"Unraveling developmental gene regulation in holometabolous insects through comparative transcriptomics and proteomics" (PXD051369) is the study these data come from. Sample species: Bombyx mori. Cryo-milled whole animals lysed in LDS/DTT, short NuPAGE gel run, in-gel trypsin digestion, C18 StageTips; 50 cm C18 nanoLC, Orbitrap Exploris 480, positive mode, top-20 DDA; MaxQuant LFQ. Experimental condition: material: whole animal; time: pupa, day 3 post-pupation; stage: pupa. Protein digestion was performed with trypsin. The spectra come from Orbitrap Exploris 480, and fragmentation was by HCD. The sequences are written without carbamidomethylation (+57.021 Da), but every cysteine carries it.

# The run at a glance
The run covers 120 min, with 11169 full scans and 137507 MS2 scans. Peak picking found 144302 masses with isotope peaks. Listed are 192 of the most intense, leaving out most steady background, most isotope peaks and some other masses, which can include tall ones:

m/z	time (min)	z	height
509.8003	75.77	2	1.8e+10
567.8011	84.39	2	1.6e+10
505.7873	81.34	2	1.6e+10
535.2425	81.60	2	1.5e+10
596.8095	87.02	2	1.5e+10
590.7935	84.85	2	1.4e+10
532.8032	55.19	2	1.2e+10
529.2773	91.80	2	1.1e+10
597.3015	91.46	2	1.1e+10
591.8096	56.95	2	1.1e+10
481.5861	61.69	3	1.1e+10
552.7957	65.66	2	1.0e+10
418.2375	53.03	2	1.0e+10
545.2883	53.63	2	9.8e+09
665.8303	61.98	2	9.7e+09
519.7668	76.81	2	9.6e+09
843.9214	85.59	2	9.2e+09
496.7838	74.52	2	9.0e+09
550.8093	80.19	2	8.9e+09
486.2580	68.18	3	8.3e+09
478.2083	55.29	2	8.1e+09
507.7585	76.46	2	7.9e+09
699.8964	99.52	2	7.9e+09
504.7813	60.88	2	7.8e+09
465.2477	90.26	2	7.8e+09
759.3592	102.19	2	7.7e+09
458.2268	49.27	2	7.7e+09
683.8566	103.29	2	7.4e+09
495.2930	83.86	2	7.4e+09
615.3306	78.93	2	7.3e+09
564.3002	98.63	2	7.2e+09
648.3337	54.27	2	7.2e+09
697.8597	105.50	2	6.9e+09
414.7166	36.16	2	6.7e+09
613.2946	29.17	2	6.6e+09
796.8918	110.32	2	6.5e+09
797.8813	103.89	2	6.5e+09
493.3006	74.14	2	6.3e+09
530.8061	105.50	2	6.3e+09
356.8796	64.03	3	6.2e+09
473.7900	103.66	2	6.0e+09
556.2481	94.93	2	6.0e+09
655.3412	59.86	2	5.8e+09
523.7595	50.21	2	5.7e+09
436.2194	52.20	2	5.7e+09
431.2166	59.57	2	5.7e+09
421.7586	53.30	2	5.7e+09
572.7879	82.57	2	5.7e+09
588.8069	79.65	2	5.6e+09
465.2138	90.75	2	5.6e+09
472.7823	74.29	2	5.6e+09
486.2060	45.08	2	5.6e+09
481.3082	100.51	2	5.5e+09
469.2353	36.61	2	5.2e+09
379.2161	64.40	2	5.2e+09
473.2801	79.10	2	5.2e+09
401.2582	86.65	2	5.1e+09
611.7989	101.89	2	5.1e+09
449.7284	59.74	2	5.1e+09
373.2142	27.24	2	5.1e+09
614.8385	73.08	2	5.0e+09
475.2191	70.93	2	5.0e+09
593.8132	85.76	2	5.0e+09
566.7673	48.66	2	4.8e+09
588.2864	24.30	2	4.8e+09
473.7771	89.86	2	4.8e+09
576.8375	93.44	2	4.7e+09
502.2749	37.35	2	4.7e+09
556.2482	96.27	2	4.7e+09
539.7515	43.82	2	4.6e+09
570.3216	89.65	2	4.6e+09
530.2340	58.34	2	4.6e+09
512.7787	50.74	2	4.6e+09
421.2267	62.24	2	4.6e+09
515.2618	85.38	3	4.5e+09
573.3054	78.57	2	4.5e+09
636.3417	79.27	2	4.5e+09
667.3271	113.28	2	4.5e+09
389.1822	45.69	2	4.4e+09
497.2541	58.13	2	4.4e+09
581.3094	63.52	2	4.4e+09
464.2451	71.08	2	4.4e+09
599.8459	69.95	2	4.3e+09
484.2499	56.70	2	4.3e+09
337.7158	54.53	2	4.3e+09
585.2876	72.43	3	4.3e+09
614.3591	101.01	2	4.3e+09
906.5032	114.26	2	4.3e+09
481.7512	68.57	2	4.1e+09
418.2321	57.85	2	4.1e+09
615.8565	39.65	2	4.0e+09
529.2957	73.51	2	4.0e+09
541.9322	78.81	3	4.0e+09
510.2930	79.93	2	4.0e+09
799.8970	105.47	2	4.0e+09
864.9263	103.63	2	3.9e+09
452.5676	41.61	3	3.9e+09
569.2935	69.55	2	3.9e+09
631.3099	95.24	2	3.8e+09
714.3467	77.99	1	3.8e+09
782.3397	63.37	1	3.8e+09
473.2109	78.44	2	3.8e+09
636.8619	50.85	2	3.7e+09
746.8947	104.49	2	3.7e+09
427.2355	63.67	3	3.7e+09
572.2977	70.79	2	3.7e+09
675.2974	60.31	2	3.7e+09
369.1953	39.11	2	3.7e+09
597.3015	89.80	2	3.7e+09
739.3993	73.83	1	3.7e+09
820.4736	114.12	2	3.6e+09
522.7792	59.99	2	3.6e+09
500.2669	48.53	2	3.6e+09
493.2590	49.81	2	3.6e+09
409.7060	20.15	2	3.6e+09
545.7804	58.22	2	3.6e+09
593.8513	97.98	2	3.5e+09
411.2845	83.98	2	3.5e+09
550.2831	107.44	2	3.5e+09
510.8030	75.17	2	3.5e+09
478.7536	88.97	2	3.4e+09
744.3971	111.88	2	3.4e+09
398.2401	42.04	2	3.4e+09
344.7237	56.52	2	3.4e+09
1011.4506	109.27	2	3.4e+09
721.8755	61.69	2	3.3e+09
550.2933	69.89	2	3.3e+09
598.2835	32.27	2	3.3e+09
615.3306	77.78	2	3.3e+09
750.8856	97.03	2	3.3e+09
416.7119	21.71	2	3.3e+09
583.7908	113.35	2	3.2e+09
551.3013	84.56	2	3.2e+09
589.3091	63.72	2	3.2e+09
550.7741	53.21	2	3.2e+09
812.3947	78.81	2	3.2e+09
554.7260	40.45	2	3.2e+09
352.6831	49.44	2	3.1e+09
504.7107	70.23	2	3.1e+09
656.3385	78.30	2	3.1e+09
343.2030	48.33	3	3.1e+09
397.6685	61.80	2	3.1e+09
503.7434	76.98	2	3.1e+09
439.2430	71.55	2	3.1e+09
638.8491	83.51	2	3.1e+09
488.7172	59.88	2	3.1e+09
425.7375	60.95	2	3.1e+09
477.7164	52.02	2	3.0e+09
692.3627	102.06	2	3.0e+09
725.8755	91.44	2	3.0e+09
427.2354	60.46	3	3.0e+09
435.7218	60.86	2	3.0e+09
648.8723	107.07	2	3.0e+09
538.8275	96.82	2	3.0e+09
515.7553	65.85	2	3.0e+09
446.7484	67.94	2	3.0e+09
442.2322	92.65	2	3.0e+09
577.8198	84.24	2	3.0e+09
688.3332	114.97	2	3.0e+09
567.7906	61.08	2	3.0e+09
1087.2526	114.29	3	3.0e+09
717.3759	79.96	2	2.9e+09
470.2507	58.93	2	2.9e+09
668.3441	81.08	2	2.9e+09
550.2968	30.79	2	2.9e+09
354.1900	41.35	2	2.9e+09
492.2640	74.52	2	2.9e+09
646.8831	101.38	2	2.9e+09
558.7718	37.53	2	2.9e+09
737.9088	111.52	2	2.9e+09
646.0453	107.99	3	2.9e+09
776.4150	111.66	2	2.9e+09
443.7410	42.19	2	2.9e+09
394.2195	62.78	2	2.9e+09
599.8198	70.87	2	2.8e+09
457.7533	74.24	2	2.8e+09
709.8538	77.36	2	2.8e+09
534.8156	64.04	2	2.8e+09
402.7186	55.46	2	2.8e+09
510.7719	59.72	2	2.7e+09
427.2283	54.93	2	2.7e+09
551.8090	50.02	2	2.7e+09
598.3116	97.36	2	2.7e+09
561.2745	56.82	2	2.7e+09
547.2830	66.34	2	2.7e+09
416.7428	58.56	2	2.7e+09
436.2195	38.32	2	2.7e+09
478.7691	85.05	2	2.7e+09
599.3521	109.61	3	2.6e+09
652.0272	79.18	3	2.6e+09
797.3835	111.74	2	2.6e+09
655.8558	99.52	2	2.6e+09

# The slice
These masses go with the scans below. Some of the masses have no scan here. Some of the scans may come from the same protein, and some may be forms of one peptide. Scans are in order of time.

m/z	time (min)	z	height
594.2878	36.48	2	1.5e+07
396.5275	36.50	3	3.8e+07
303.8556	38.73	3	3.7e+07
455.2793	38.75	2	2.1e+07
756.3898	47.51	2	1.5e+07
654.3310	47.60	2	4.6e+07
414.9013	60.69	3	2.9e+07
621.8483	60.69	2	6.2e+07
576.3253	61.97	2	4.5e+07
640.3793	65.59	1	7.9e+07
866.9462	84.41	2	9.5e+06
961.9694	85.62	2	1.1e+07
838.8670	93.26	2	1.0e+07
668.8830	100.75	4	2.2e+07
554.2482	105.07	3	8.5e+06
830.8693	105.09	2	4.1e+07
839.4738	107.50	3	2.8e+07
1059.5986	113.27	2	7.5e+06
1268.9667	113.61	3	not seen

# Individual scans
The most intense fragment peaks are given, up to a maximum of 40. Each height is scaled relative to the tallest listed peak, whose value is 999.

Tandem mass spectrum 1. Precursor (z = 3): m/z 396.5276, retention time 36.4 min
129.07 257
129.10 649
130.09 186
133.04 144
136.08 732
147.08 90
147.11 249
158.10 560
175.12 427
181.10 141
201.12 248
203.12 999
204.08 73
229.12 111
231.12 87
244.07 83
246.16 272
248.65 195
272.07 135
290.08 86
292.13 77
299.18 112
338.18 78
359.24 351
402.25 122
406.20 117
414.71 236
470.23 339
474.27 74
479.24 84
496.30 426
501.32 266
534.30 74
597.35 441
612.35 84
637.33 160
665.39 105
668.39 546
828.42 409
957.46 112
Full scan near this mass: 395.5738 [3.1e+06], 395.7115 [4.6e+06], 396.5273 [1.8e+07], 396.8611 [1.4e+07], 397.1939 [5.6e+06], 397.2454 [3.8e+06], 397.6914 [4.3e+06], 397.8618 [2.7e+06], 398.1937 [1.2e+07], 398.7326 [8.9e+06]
Interpretation: MVECATHLAR
Estimated confidence: 99%
Interpreted peaks: immonium C(cam) (133.04), y1 (175.12), int. VE-CO (201.12), a2 (203.12), int. VE (229.12), b2 (231.12), y2 (246.16), y4 2+ (248.65), int. EC-H2O (272.07), int. EC (290.08), y5 2+ (299.18), y3 (359.24), y7-NH3 2+ (406.20), y7 2+ (414.71), y8-H2O 2+ (470.23), y8 2+ (479.24), y4 (496.30), y5 (597.35), y6 (668.39), y7 (828.42), y8 (957.46)

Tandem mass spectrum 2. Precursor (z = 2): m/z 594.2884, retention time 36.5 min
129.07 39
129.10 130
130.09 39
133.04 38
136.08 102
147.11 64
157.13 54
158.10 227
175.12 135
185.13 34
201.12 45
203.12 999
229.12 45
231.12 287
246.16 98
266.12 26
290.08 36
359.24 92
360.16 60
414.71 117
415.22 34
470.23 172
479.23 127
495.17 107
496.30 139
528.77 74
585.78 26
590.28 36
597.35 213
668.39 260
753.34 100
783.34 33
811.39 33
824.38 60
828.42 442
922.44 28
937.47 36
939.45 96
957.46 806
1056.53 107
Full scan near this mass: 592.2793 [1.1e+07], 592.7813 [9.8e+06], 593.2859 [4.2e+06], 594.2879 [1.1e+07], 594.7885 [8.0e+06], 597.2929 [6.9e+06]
Same neutral mass as scan 1, at another charge and at about the same time. The peaks in common include that scan's y3, y4, y5, y6, y7, y7 2+, y8 and y8 2+.
Interpretation: MVECATHLAR
Estimated confidence: 99%
Interpreted peaks: immonium C(cam) (133.04), int. LA-CO (157.13), y1 (175.12), int. LA (185.13), int. VE-CO (201.12), a2 (203.12), int. VE (229.12), b2 (231.12), y2 (246.16), int. EC (290.08), y3 (359.24), b3 (360.16), y7 2+ (414.71), y8-H2O 2+ (470.23), y8 2+ (479.23), y4 (496.30), y9 2+ (528.77), precursor-NH3 2+ (585.78), y5 (597.35), y6 (668.39), y7-NH3 (811.39), y7 (828.42), y8-H2O (939.45), y8 (957.46), y9 (1056.53)

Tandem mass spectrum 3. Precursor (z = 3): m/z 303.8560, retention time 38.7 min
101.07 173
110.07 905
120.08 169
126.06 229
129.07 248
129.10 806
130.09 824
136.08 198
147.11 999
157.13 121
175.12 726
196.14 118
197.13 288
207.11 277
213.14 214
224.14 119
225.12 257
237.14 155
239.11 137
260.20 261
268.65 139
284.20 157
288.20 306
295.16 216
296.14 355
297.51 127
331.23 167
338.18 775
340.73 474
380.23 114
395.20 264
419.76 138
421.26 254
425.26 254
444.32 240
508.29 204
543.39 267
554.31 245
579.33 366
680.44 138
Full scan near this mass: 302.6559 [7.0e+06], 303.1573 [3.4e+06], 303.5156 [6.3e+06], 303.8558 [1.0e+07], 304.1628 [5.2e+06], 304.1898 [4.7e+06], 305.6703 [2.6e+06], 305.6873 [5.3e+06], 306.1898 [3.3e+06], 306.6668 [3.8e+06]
Interpretation: AGTHVLAIK
Estimated confidence: 99%
Interpreted peaks: a2 (101.07), immonium H (110.07), b2 (129.07), y1-H2O (129.10), y1-NH3 (130.09), y1 (147.11), int. HV (237.14), int. TH (239.11), y2 (260.20), int. VLA (284.20), int. GTH (296.14), y3 (331.23), int. THV (338.18), y6 2+ (340.73), int. GTHV (395.20), y8 2+ (419.76), int. HVLA (421.26), y4 (444.32), y5 (543.39), b6 (579.33), y6 (680.44)

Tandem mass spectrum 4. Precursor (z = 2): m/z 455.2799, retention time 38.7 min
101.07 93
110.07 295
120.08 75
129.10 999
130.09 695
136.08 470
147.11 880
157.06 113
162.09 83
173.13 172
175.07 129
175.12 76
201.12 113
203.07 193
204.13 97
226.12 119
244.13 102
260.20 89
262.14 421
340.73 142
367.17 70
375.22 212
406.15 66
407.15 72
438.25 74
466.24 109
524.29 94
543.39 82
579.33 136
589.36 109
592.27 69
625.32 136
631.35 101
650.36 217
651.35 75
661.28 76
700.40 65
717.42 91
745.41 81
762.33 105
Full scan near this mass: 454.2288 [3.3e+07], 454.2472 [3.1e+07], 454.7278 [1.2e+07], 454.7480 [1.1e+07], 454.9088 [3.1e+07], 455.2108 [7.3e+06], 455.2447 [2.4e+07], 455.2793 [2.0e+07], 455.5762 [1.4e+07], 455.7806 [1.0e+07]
The same neutral mass as scan 3, at another charge and at about the same time. The peaks in common include scan 3's b6, y1, y2, y5 and y6 2+.
Interpretation: AGTHVLAIK
Estimated confidence: 99%
Interpreted peaks: a2 (101.07), immonium H (110.07), y1-H2O (129.10), y1-NH3 (130.09), y1 (147.11), y2 (260.20), y6 2+ (340.73), b4 (367.17), a5 (438.25), b5 (466.24), y5 (543.39), b6 (579.33), b7 (650.36)

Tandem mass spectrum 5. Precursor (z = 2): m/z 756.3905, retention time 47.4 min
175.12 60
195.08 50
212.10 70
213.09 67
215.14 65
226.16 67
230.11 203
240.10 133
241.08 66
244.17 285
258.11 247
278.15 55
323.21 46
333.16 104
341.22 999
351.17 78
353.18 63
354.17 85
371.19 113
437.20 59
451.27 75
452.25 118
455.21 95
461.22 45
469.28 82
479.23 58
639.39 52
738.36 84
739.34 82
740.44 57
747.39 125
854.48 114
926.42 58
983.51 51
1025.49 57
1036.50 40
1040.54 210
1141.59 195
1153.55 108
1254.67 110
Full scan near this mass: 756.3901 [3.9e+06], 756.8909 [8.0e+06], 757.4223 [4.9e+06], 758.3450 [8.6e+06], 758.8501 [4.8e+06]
Interpretation: QELTGENTAVQPPK
Estimated confidence: 99%
Interpreted peaks: int. LT (215.14), y2-H2O (226.16), a2 (230.11), b2-H2O (240.10), b2-NH3 (241.08), y2 (244.17), b2 (258.11), y3-H2O (323.21), y3 (341.22), b3-H2O (353.18), b3-NH3 (354.17), b3 (371.19), y4-H2O (451.27), y4-NH3 (452.25), b4-NH3 (455.21), y4 (469.28), y7 (740.44), precursor-H2O 2+ (747.39), y8 (854.48), b9-H2O (926.42), y9 (983.51), b10-H2O (1025.49), y10 (1040.54), y11 (1141.59), b11-H2O (1153.55), y12 (1254.67)

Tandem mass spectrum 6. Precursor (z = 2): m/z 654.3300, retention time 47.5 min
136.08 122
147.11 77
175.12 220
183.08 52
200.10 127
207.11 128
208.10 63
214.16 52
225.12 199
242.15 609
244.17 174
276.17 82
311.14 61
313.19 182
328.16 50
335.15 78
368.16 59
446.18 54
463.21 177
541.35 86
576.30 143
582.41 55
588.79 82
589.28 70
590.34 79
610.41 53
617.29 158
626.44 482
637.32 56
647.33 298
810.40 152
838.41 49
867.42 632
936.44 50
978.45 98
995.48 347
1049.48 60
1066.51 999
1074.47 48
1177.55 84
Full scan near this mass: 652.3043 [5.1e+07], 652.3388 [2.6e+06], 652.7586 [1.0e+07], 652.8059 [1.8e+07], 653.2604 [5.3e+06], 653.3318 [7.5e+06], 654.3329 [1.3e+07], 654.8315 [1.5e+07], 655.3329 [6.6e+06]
Interpretation: IQAQGYAIQCR
Estimated confidence: 99%
Interpreted peaks: immonium Y (136.08), y1 (175.12), int. QA (200.10), a2 (214.16), b2-NH3 (225.12), b2 (242.15), b3 (313.19), int. QAQ (328.16), y2 (335.15), y3-NH3 (446.18), y3 (463.21), y4 (576.30), y10-NH3 2+ (589.28), y5 (647.33), y6 (810.40), y7 (867.42), y8-NH3 (978.45), y8 (995.48), y9-NH3 (1049.48), y9 (1066.51), y10-NH3 (1177.55)

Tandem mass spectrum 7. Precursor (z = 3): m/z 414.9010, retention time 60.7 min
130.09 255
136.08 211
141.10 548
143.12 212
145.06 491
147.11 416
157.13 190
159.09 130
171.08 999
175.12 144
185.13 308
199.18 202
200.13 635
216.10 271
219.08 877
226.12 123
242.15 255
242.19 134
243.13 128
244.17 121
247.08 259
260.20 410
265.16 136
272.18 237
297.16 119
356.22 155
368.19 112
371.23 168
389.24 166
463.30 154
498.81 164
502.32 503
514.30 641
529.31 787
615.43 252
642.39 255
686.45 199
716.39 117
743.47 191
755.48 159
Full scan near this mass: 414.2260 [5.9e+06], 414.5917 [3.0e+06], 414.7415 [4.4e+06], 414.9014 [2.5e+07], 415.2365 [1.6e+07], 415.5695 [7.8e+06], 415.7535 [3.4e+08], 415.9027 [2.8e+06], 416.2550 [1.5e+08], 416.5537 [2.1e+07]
Interpretation: DMAGLLKPQAAK
Estimated confidence: 99%
Interpreted peaks: y1-NH3 (130.09), y1 (147.11), a2 (219.08), int. AGL (242.15), b2 (247.08), int. PQA (297.16), int. PQAA (368.19), y9 2+ (463.30), y10 2+ (498.81), y5 (514.30), y6 (642.39), y7 (755.48)

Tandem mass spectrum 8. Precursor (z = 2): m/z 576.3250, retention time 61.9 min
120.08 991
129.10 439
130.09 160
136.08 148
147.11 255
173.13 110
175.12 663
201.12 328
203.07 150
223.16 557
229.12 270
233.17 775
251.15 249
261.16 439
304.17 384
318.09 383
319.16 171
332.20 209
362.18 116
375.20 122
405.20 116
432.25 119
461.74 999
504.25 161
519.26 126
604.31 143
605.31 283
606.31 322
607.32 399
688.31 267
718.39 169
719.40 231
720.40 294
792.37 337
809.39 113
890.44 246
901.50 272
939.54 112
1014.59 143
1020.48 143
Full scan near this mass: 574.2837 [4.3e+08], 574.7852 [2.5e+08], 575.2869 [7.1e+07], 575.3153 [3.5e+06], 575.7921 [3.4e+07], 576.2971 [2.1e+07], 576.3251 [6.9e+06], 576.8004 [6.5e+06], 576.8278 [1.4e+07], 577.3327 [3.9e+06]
Interpretation: HIEVQLLGDK
Estimated confidence: 99%
Interpreted peaks: y1-H2O (129.10), y1-NH3 (130.09), y1 (147.11), a2 (223.16), b2 (251.15), y3 (319.16), b3-H2O (362.18), y4 (432.25), b5 (607.32), b6 (720.40), y8 (901.50), y9 (1014.59)

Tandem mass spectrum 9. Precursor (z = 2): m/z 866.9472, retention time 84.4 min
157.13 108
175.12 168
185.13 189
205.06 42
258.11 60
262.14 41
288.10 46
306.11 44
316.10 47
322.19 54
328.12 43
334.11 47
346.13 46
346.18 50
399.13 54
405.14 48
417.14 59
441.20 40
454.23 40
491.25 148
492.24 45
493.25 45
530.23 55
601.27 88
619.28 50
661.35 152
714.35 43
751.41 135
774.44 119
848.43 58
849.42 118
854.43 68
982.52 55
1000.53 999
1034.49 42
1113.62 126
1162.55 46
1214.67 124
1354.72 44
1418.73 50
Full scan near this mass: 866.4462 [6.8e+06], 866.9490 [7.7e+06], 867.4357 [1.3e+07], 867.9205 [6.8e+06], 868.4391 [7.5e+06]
Interpretation: IAEGM(+15.99)TLPELGLTQDK at M+1
Estimated confidence: 99%
Interpreted peaks: a2 (157.13), b2 (185.13), int. GM(+15.99) (205.06), int. AEG (258.11), y2 (262.14), int. GM(+15.99)T-H2O (288.10), int. GM(+15.99)T (306.11), int. EGM(+15.99)-H2O (316.10), int. EGM(+15.99) (334.11), int. AEGM(+15.99) (405.14), b5-CH4SO (454.23), y4 (491.25), b6-H2O (601.27), b6 (619.28), y6 (661.35), b7-H2O (714.35), y7 (774.44), y9-H2O (982.52), y9 (1000.53), y10 (1113.62), y11 (1214.67), y13-CH4SO (1354.72), y13 (1418.73)

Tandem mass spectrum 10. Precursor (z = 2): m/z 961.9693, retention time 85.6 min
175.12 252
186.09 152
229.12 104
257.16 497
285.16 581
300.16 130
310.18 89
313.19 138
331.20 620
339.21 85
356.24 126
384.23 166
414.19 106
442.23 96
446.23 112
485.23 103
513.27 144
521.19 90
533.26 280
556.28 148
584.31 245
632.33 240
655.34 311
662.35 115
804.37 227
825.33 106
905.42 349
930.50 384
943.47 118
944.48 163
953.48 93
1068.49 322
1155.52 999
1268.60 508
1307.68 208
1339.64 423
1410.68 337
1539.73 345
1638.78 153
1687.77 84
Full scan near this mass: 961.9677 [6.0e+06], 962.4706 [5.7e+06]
Interpretation: AGGVVEAAISYTGDVSDPSK
Estimated confidence: 99%
Interpreted peaks: b3 (186.09), int. VE (229.12), a4 (257.16), b4 (285.16), int. VEA (300.16), y3-H2O (313.19), y3 (331.20), b5 (384.23), y4 (446.23), b6 (513.27), y5 (533.26), b7 (584.31), y6 (632.33), b8 (655.34), y8 (804.37), y9 (905.42), y10 (1068.49), y11 (1155.52), y12 (1268.60), y13 (1339.64), y14 (1410.68), y15 (1539.73), y16 (1638.78)

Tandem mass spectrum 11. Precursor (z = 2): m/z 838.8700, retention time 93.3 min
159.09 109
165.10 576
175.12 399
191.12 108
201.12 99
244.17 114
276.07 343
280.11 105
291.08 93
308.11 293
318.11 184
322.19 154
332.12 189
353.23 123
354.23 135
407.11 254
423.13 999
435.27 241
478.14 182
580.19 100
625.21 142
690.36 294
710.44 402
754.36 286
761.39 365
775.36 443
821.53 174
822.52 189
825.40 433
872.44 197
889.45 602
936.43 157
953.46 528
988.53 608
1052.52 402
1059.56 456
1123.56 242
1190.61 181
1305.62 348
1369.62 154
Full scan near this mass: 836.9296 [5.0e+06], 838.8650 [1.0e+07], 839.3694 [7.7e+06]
Interpretation: FCDMAVQAGM(+15.99)DIFR
Estimated confidence: 99%
Interpreted peaks: y1 (175.12), a2 (280.11), b2 (308.11), int. DMA (318.11), y2 (322.19), int. CDM (407.11), b3 (423.13), y3 (435.27), b5 (625.21), y6-CH4SO (690.36), y6 (754.36), y7-CH4SO (761.39), y7 (825.40), y8-CH4SO (889.45), y8-NH3 (936.43), y8 (953.46), y9-CH4SO (988.53), y9 (1052.52), y10-CH4SO (1059.56), y10 (1123.56), y11-CH4SO (1190.61), y12-CH4SO (1305.62), y12 (1369.62)

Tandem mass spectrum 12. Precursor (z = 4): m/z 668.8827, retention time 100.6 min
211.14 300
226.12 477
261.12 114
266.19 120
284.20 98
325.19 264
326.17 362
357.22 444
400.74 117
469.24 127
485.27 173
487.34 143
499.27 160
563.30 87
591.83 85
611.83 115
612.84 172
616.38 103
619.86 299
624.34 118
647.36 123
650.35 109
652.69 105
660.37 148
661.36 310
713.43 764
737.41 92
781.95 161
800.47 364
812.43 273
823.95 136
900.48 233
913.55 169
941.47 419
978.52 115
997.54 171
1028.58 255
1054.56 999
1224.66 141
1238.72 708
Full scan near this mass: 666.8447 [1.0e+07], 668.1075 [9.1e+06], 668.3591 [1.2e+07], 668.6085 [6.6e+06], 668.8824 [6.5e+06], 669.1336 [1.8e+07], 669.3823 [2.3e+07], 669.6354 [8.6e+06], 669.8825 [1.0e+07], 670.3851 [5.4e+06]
Interpretation: IPPSDVKPYIPQVPLDLSPEAIKR
Estimated confidence: 90%
Interpreted peaks: b2 (211.14), int. PQ (226.12), int. PY (261.12), int. PQV (325.19), int. PLD (326.17), y6 2+ (357.22), y7 2+ (400.74), y4 (487.34), b9 2+ (499.27), y5 (616.38), y11 2+ (619.86), int. PPSDVK (624.34), int. PQVPLD (650.35), y6 (713.43), y14 2+ (781.95), y7 (800.47), y8 (913.55), b9 (997.54), y9 (1028.58), y11 (1238.72)

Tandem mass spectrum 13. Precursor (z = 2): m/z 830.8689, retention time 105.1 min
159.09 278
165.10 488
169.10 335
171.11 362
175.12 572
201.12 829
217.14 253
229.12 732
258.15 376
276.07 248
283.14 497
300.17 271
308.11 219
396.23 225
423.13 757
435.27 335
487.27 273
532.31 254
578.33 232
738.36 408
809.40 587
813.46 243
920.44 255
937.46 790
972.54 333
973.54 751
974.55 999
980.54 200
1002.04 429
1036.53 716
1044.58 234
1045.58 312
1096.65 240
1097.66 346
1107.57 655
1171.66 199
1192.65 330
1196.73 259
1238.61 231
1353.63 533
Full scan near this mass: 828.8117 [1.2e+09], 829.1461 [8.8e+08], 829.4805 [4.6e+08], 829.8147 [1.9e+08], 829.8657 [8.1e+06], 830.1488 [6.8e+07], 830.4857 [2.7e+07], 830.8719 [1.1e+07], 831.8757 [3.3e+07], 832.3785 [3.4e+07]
Relative to scan 11, this peptide measures about 16.00 Da lighter. The peaks in common include that scan's b2, b3, y1 and y3. Moved by the same mass: that scan's y6 to 738.36, y7 to 809.40, y8 to 937.46, y9 to 1036.53, y10 to 1107.57.
Interpretation: FCDMAVQAGMDIFR
Estimated confidence: 99%
Interpreted peaks: y1 (175.12), b2 (308.11), b3 (423.13), y3 (435.27), y6 (738.36), y7 (809.40), y8-NH3 (920.44), y8 (937.46), y9 (1036.53), y10 (1107.57), y11 (1238.61), y12 (1353.63)

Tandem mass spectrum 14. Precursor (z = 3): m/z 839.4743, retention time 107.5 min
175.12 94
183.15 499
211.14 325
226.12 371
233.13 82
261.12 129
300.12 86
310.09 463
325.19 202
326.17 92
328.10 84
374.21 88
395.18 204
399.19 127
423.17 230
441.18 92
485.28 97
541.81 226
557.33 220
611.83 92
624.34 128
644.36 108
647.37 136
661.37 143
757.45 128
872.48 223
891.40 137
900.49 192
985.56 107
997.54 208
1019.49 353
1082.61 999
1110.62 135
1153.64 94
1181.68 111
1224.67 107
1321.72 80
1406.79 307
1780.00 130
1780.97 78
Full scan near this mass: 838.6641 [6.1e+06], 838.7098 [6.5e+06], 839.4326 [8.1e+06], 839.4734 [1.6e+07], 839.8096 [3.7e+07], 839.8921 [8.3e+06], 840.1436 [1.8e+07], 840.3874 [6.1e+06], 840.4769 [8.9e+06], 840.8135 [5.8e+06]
Compared with scan 12, this peptide measures about 156.10 Da lighter. Recurring here: scan 12's b2 and b9. Shifted by that mass: that scan's y6 to 557.33 (y5 here), y7 to 644.36 (y6 here), y8 to 757.45 (y7 here), y9 to 872.48 (y8 here), y11 to 1082.61 (y10 here).
Interpretation: IPPSDVKPYIPQVPLDLSPEAIK
Estimated confidence: 99%
Interpreted peaks: a2 (183.15), b2 (211.14), int. PQ (226.12), int. PY-CO (233.13), int. PY (261.12), int. PSD (300.12), int. PQV (325.19), int. PLD (326.17), int. PYI (374.21), int. PSDV (399.19), y10 2+ (541.81), y5 (557.33), int. PPSDVK (624.34), y6 (644.36), y7 (757.45), y8 (872.48), y9 (985.56), b9 (997.54), y10 (1082.61), b10 (1110.62), y21 2+ (1153.64), y11 (1181.68), y13 (1406.79), y16 (1780.00)

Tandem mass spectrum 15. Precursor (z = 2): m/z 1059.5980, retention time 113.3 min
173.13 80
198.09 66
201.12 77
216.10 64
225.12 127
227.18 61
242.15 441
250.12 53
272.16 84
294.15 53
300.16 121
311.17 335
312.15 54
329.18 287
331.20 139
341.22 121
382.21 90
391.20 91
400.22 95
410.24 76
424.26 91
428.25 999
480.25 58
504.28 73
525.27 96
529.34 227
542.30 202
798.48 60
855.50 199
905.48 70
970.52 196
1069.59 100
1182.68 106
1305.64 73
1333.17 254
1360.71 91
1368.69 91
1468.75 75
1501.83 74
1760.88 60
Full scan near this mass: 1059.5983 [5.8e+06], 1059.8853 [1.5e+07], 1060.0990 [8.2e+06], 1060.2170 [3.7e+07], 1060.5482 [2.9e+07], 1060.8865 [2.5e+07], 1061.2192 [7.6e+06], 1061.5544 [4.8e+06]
Interpretation: ILNYLGYVLVN(+0.98)GPATPLATK
Estimated confidence: 99%
Interpreted peaks: b2 (227.18), b3 (341.22), int. LNY (391.20), b4 (504.28), y5 (529.34), y8 (798.48), y9 (855.50), y10 (970.52), y11 (1069.59), y12 (1182.68), y15 (1501.83)

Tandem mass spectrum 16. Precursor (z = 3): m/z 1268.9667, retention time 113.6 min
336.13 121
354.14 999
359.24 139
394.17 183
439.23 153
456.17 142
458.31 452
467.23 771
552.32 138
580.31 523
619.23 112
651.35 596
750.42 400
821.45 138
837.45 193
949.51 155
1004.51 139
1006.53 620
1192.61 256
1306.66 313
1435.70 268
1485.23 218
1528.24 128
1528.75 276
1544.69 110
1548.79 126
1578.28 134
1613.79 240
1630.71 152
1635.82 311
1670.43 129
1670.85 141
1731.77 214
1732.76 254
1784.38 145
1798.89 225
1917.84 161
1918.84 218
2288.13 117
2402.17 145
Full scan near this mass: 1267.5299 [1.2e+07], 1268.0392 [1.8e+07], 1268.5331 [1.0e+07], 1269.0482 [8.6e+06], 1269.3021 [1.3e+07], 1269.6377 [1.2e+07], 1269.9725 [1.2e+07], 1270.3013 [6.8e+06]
Interpretation: THDLLAVSPYVAHNFNNLYSLENWGGATFDVALR
Estimated confidence: 99%
Interpreted peaks: b3-H2O (336.13), b3 (354.14), y3 (359.24), a4 (439.23), y4 (458.31), b4 (467.23), a5 (552.32), b5 (580.31), b6 (651.35), b7 (750.42), y7 (821.45), b8 (837.45), y9 (949.51), y18-H2O 2+ (1004.51), y10 (1006.53), y11 (1192.61), y12 (1306.66), y13 (1435.70), y27 2+ (1528.24), y27 2+ isotope (1528.75), y14 (1548.79), y15 (1635.82), y16 (1798.89)

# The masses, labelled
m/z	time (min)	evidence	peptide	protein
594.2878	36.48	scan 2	MVECATHLAR	Pyruvate carboxylase (A0A8R1WHX8)
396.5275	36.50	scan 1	MVECATHLAR	Pyruvate carboxylase (A0A8R1WHX8)
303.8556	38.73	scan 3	AGTHVLAIK	Pyruvate carboxylase (A0A8R1WHX8)
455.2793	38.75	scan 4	AGTHVLAIK	Pyruvate carboxylase (A0A8R1WHX8)
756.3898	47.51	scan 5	QELTGENTAVQPPK	Pyruvate carboxylase (A0A8R1WHX8)
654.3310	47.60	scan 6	IQAQGYAIQCR	Pyruvate carboxylase (A0A8R1WHX8)
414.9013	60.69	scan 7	DMAGLLKPQAAK	Pyruvate carboxylase (A0A8R1WHX8)
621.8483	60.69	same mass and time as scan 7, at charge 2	DMAGLLKPQAAK	Pyruvate carboxylase (A0A8R1WHX8)
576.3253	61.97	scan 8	HIEVQLLGDK	Pyruvate carboxylase (A0A8R1WHX8)
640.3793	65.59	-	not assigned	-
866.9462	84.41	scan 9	IAEGM(+15.99)TLPELGLTQDK at M+1	Pyruvate carboxylase (A0A8R1WHX8)
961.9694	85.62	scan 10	AGGVVEAAISYTGDVSDPSK	Pyruvate carboxylase (A0A8R1WHX8)
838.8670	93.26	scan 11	FCDMAVQAGM(+15.99)DIFR	Pyruvate carboxylase (A0A8R1WHX8)
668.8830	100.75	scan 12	IPPSDVKPYIPQVPLDLSPEAIKR	Pyruvate carboxylase (A0A8R1WHX8)
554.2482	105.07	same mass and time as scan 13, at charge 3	FCDMAVQAGMDIFR	Pyruvate carboxylase (A0A8R1WHX8)
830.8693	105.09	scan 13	FCDMAVQAGMDIFR	Pyruvate carboxylase (A0A8R1WHX8)
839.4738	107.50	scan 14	IPPSDVKPYIPQVPLDLSPEAIK	Pyruvate carboxylase (A0A8R1WHX8)
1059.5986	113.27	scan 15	ILNYLGYVLVN(+0.98)GPATPLATK	Pyruvate carboxylase (A0A8R1WHX8)
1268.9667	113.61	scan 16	THDLLAVSPYVAHNFNNLYSLENWGGATFDVALR	Pyruvate carboxylase (A0A8R1WHX8)

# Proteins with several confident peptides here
- Scans 1, 2, 3, 4, 5, 6, 7, 8, 9, 10, 11, 12, 13, 14, 15 and 16: 13 peptides of Pyruvate carboxylase (A0A8R1WHX8). These scans cover residues 247-256, 294-303, 354-380, 503-560, 605-638, 683-696, 717-736 and 754-774 of its 1199 residues.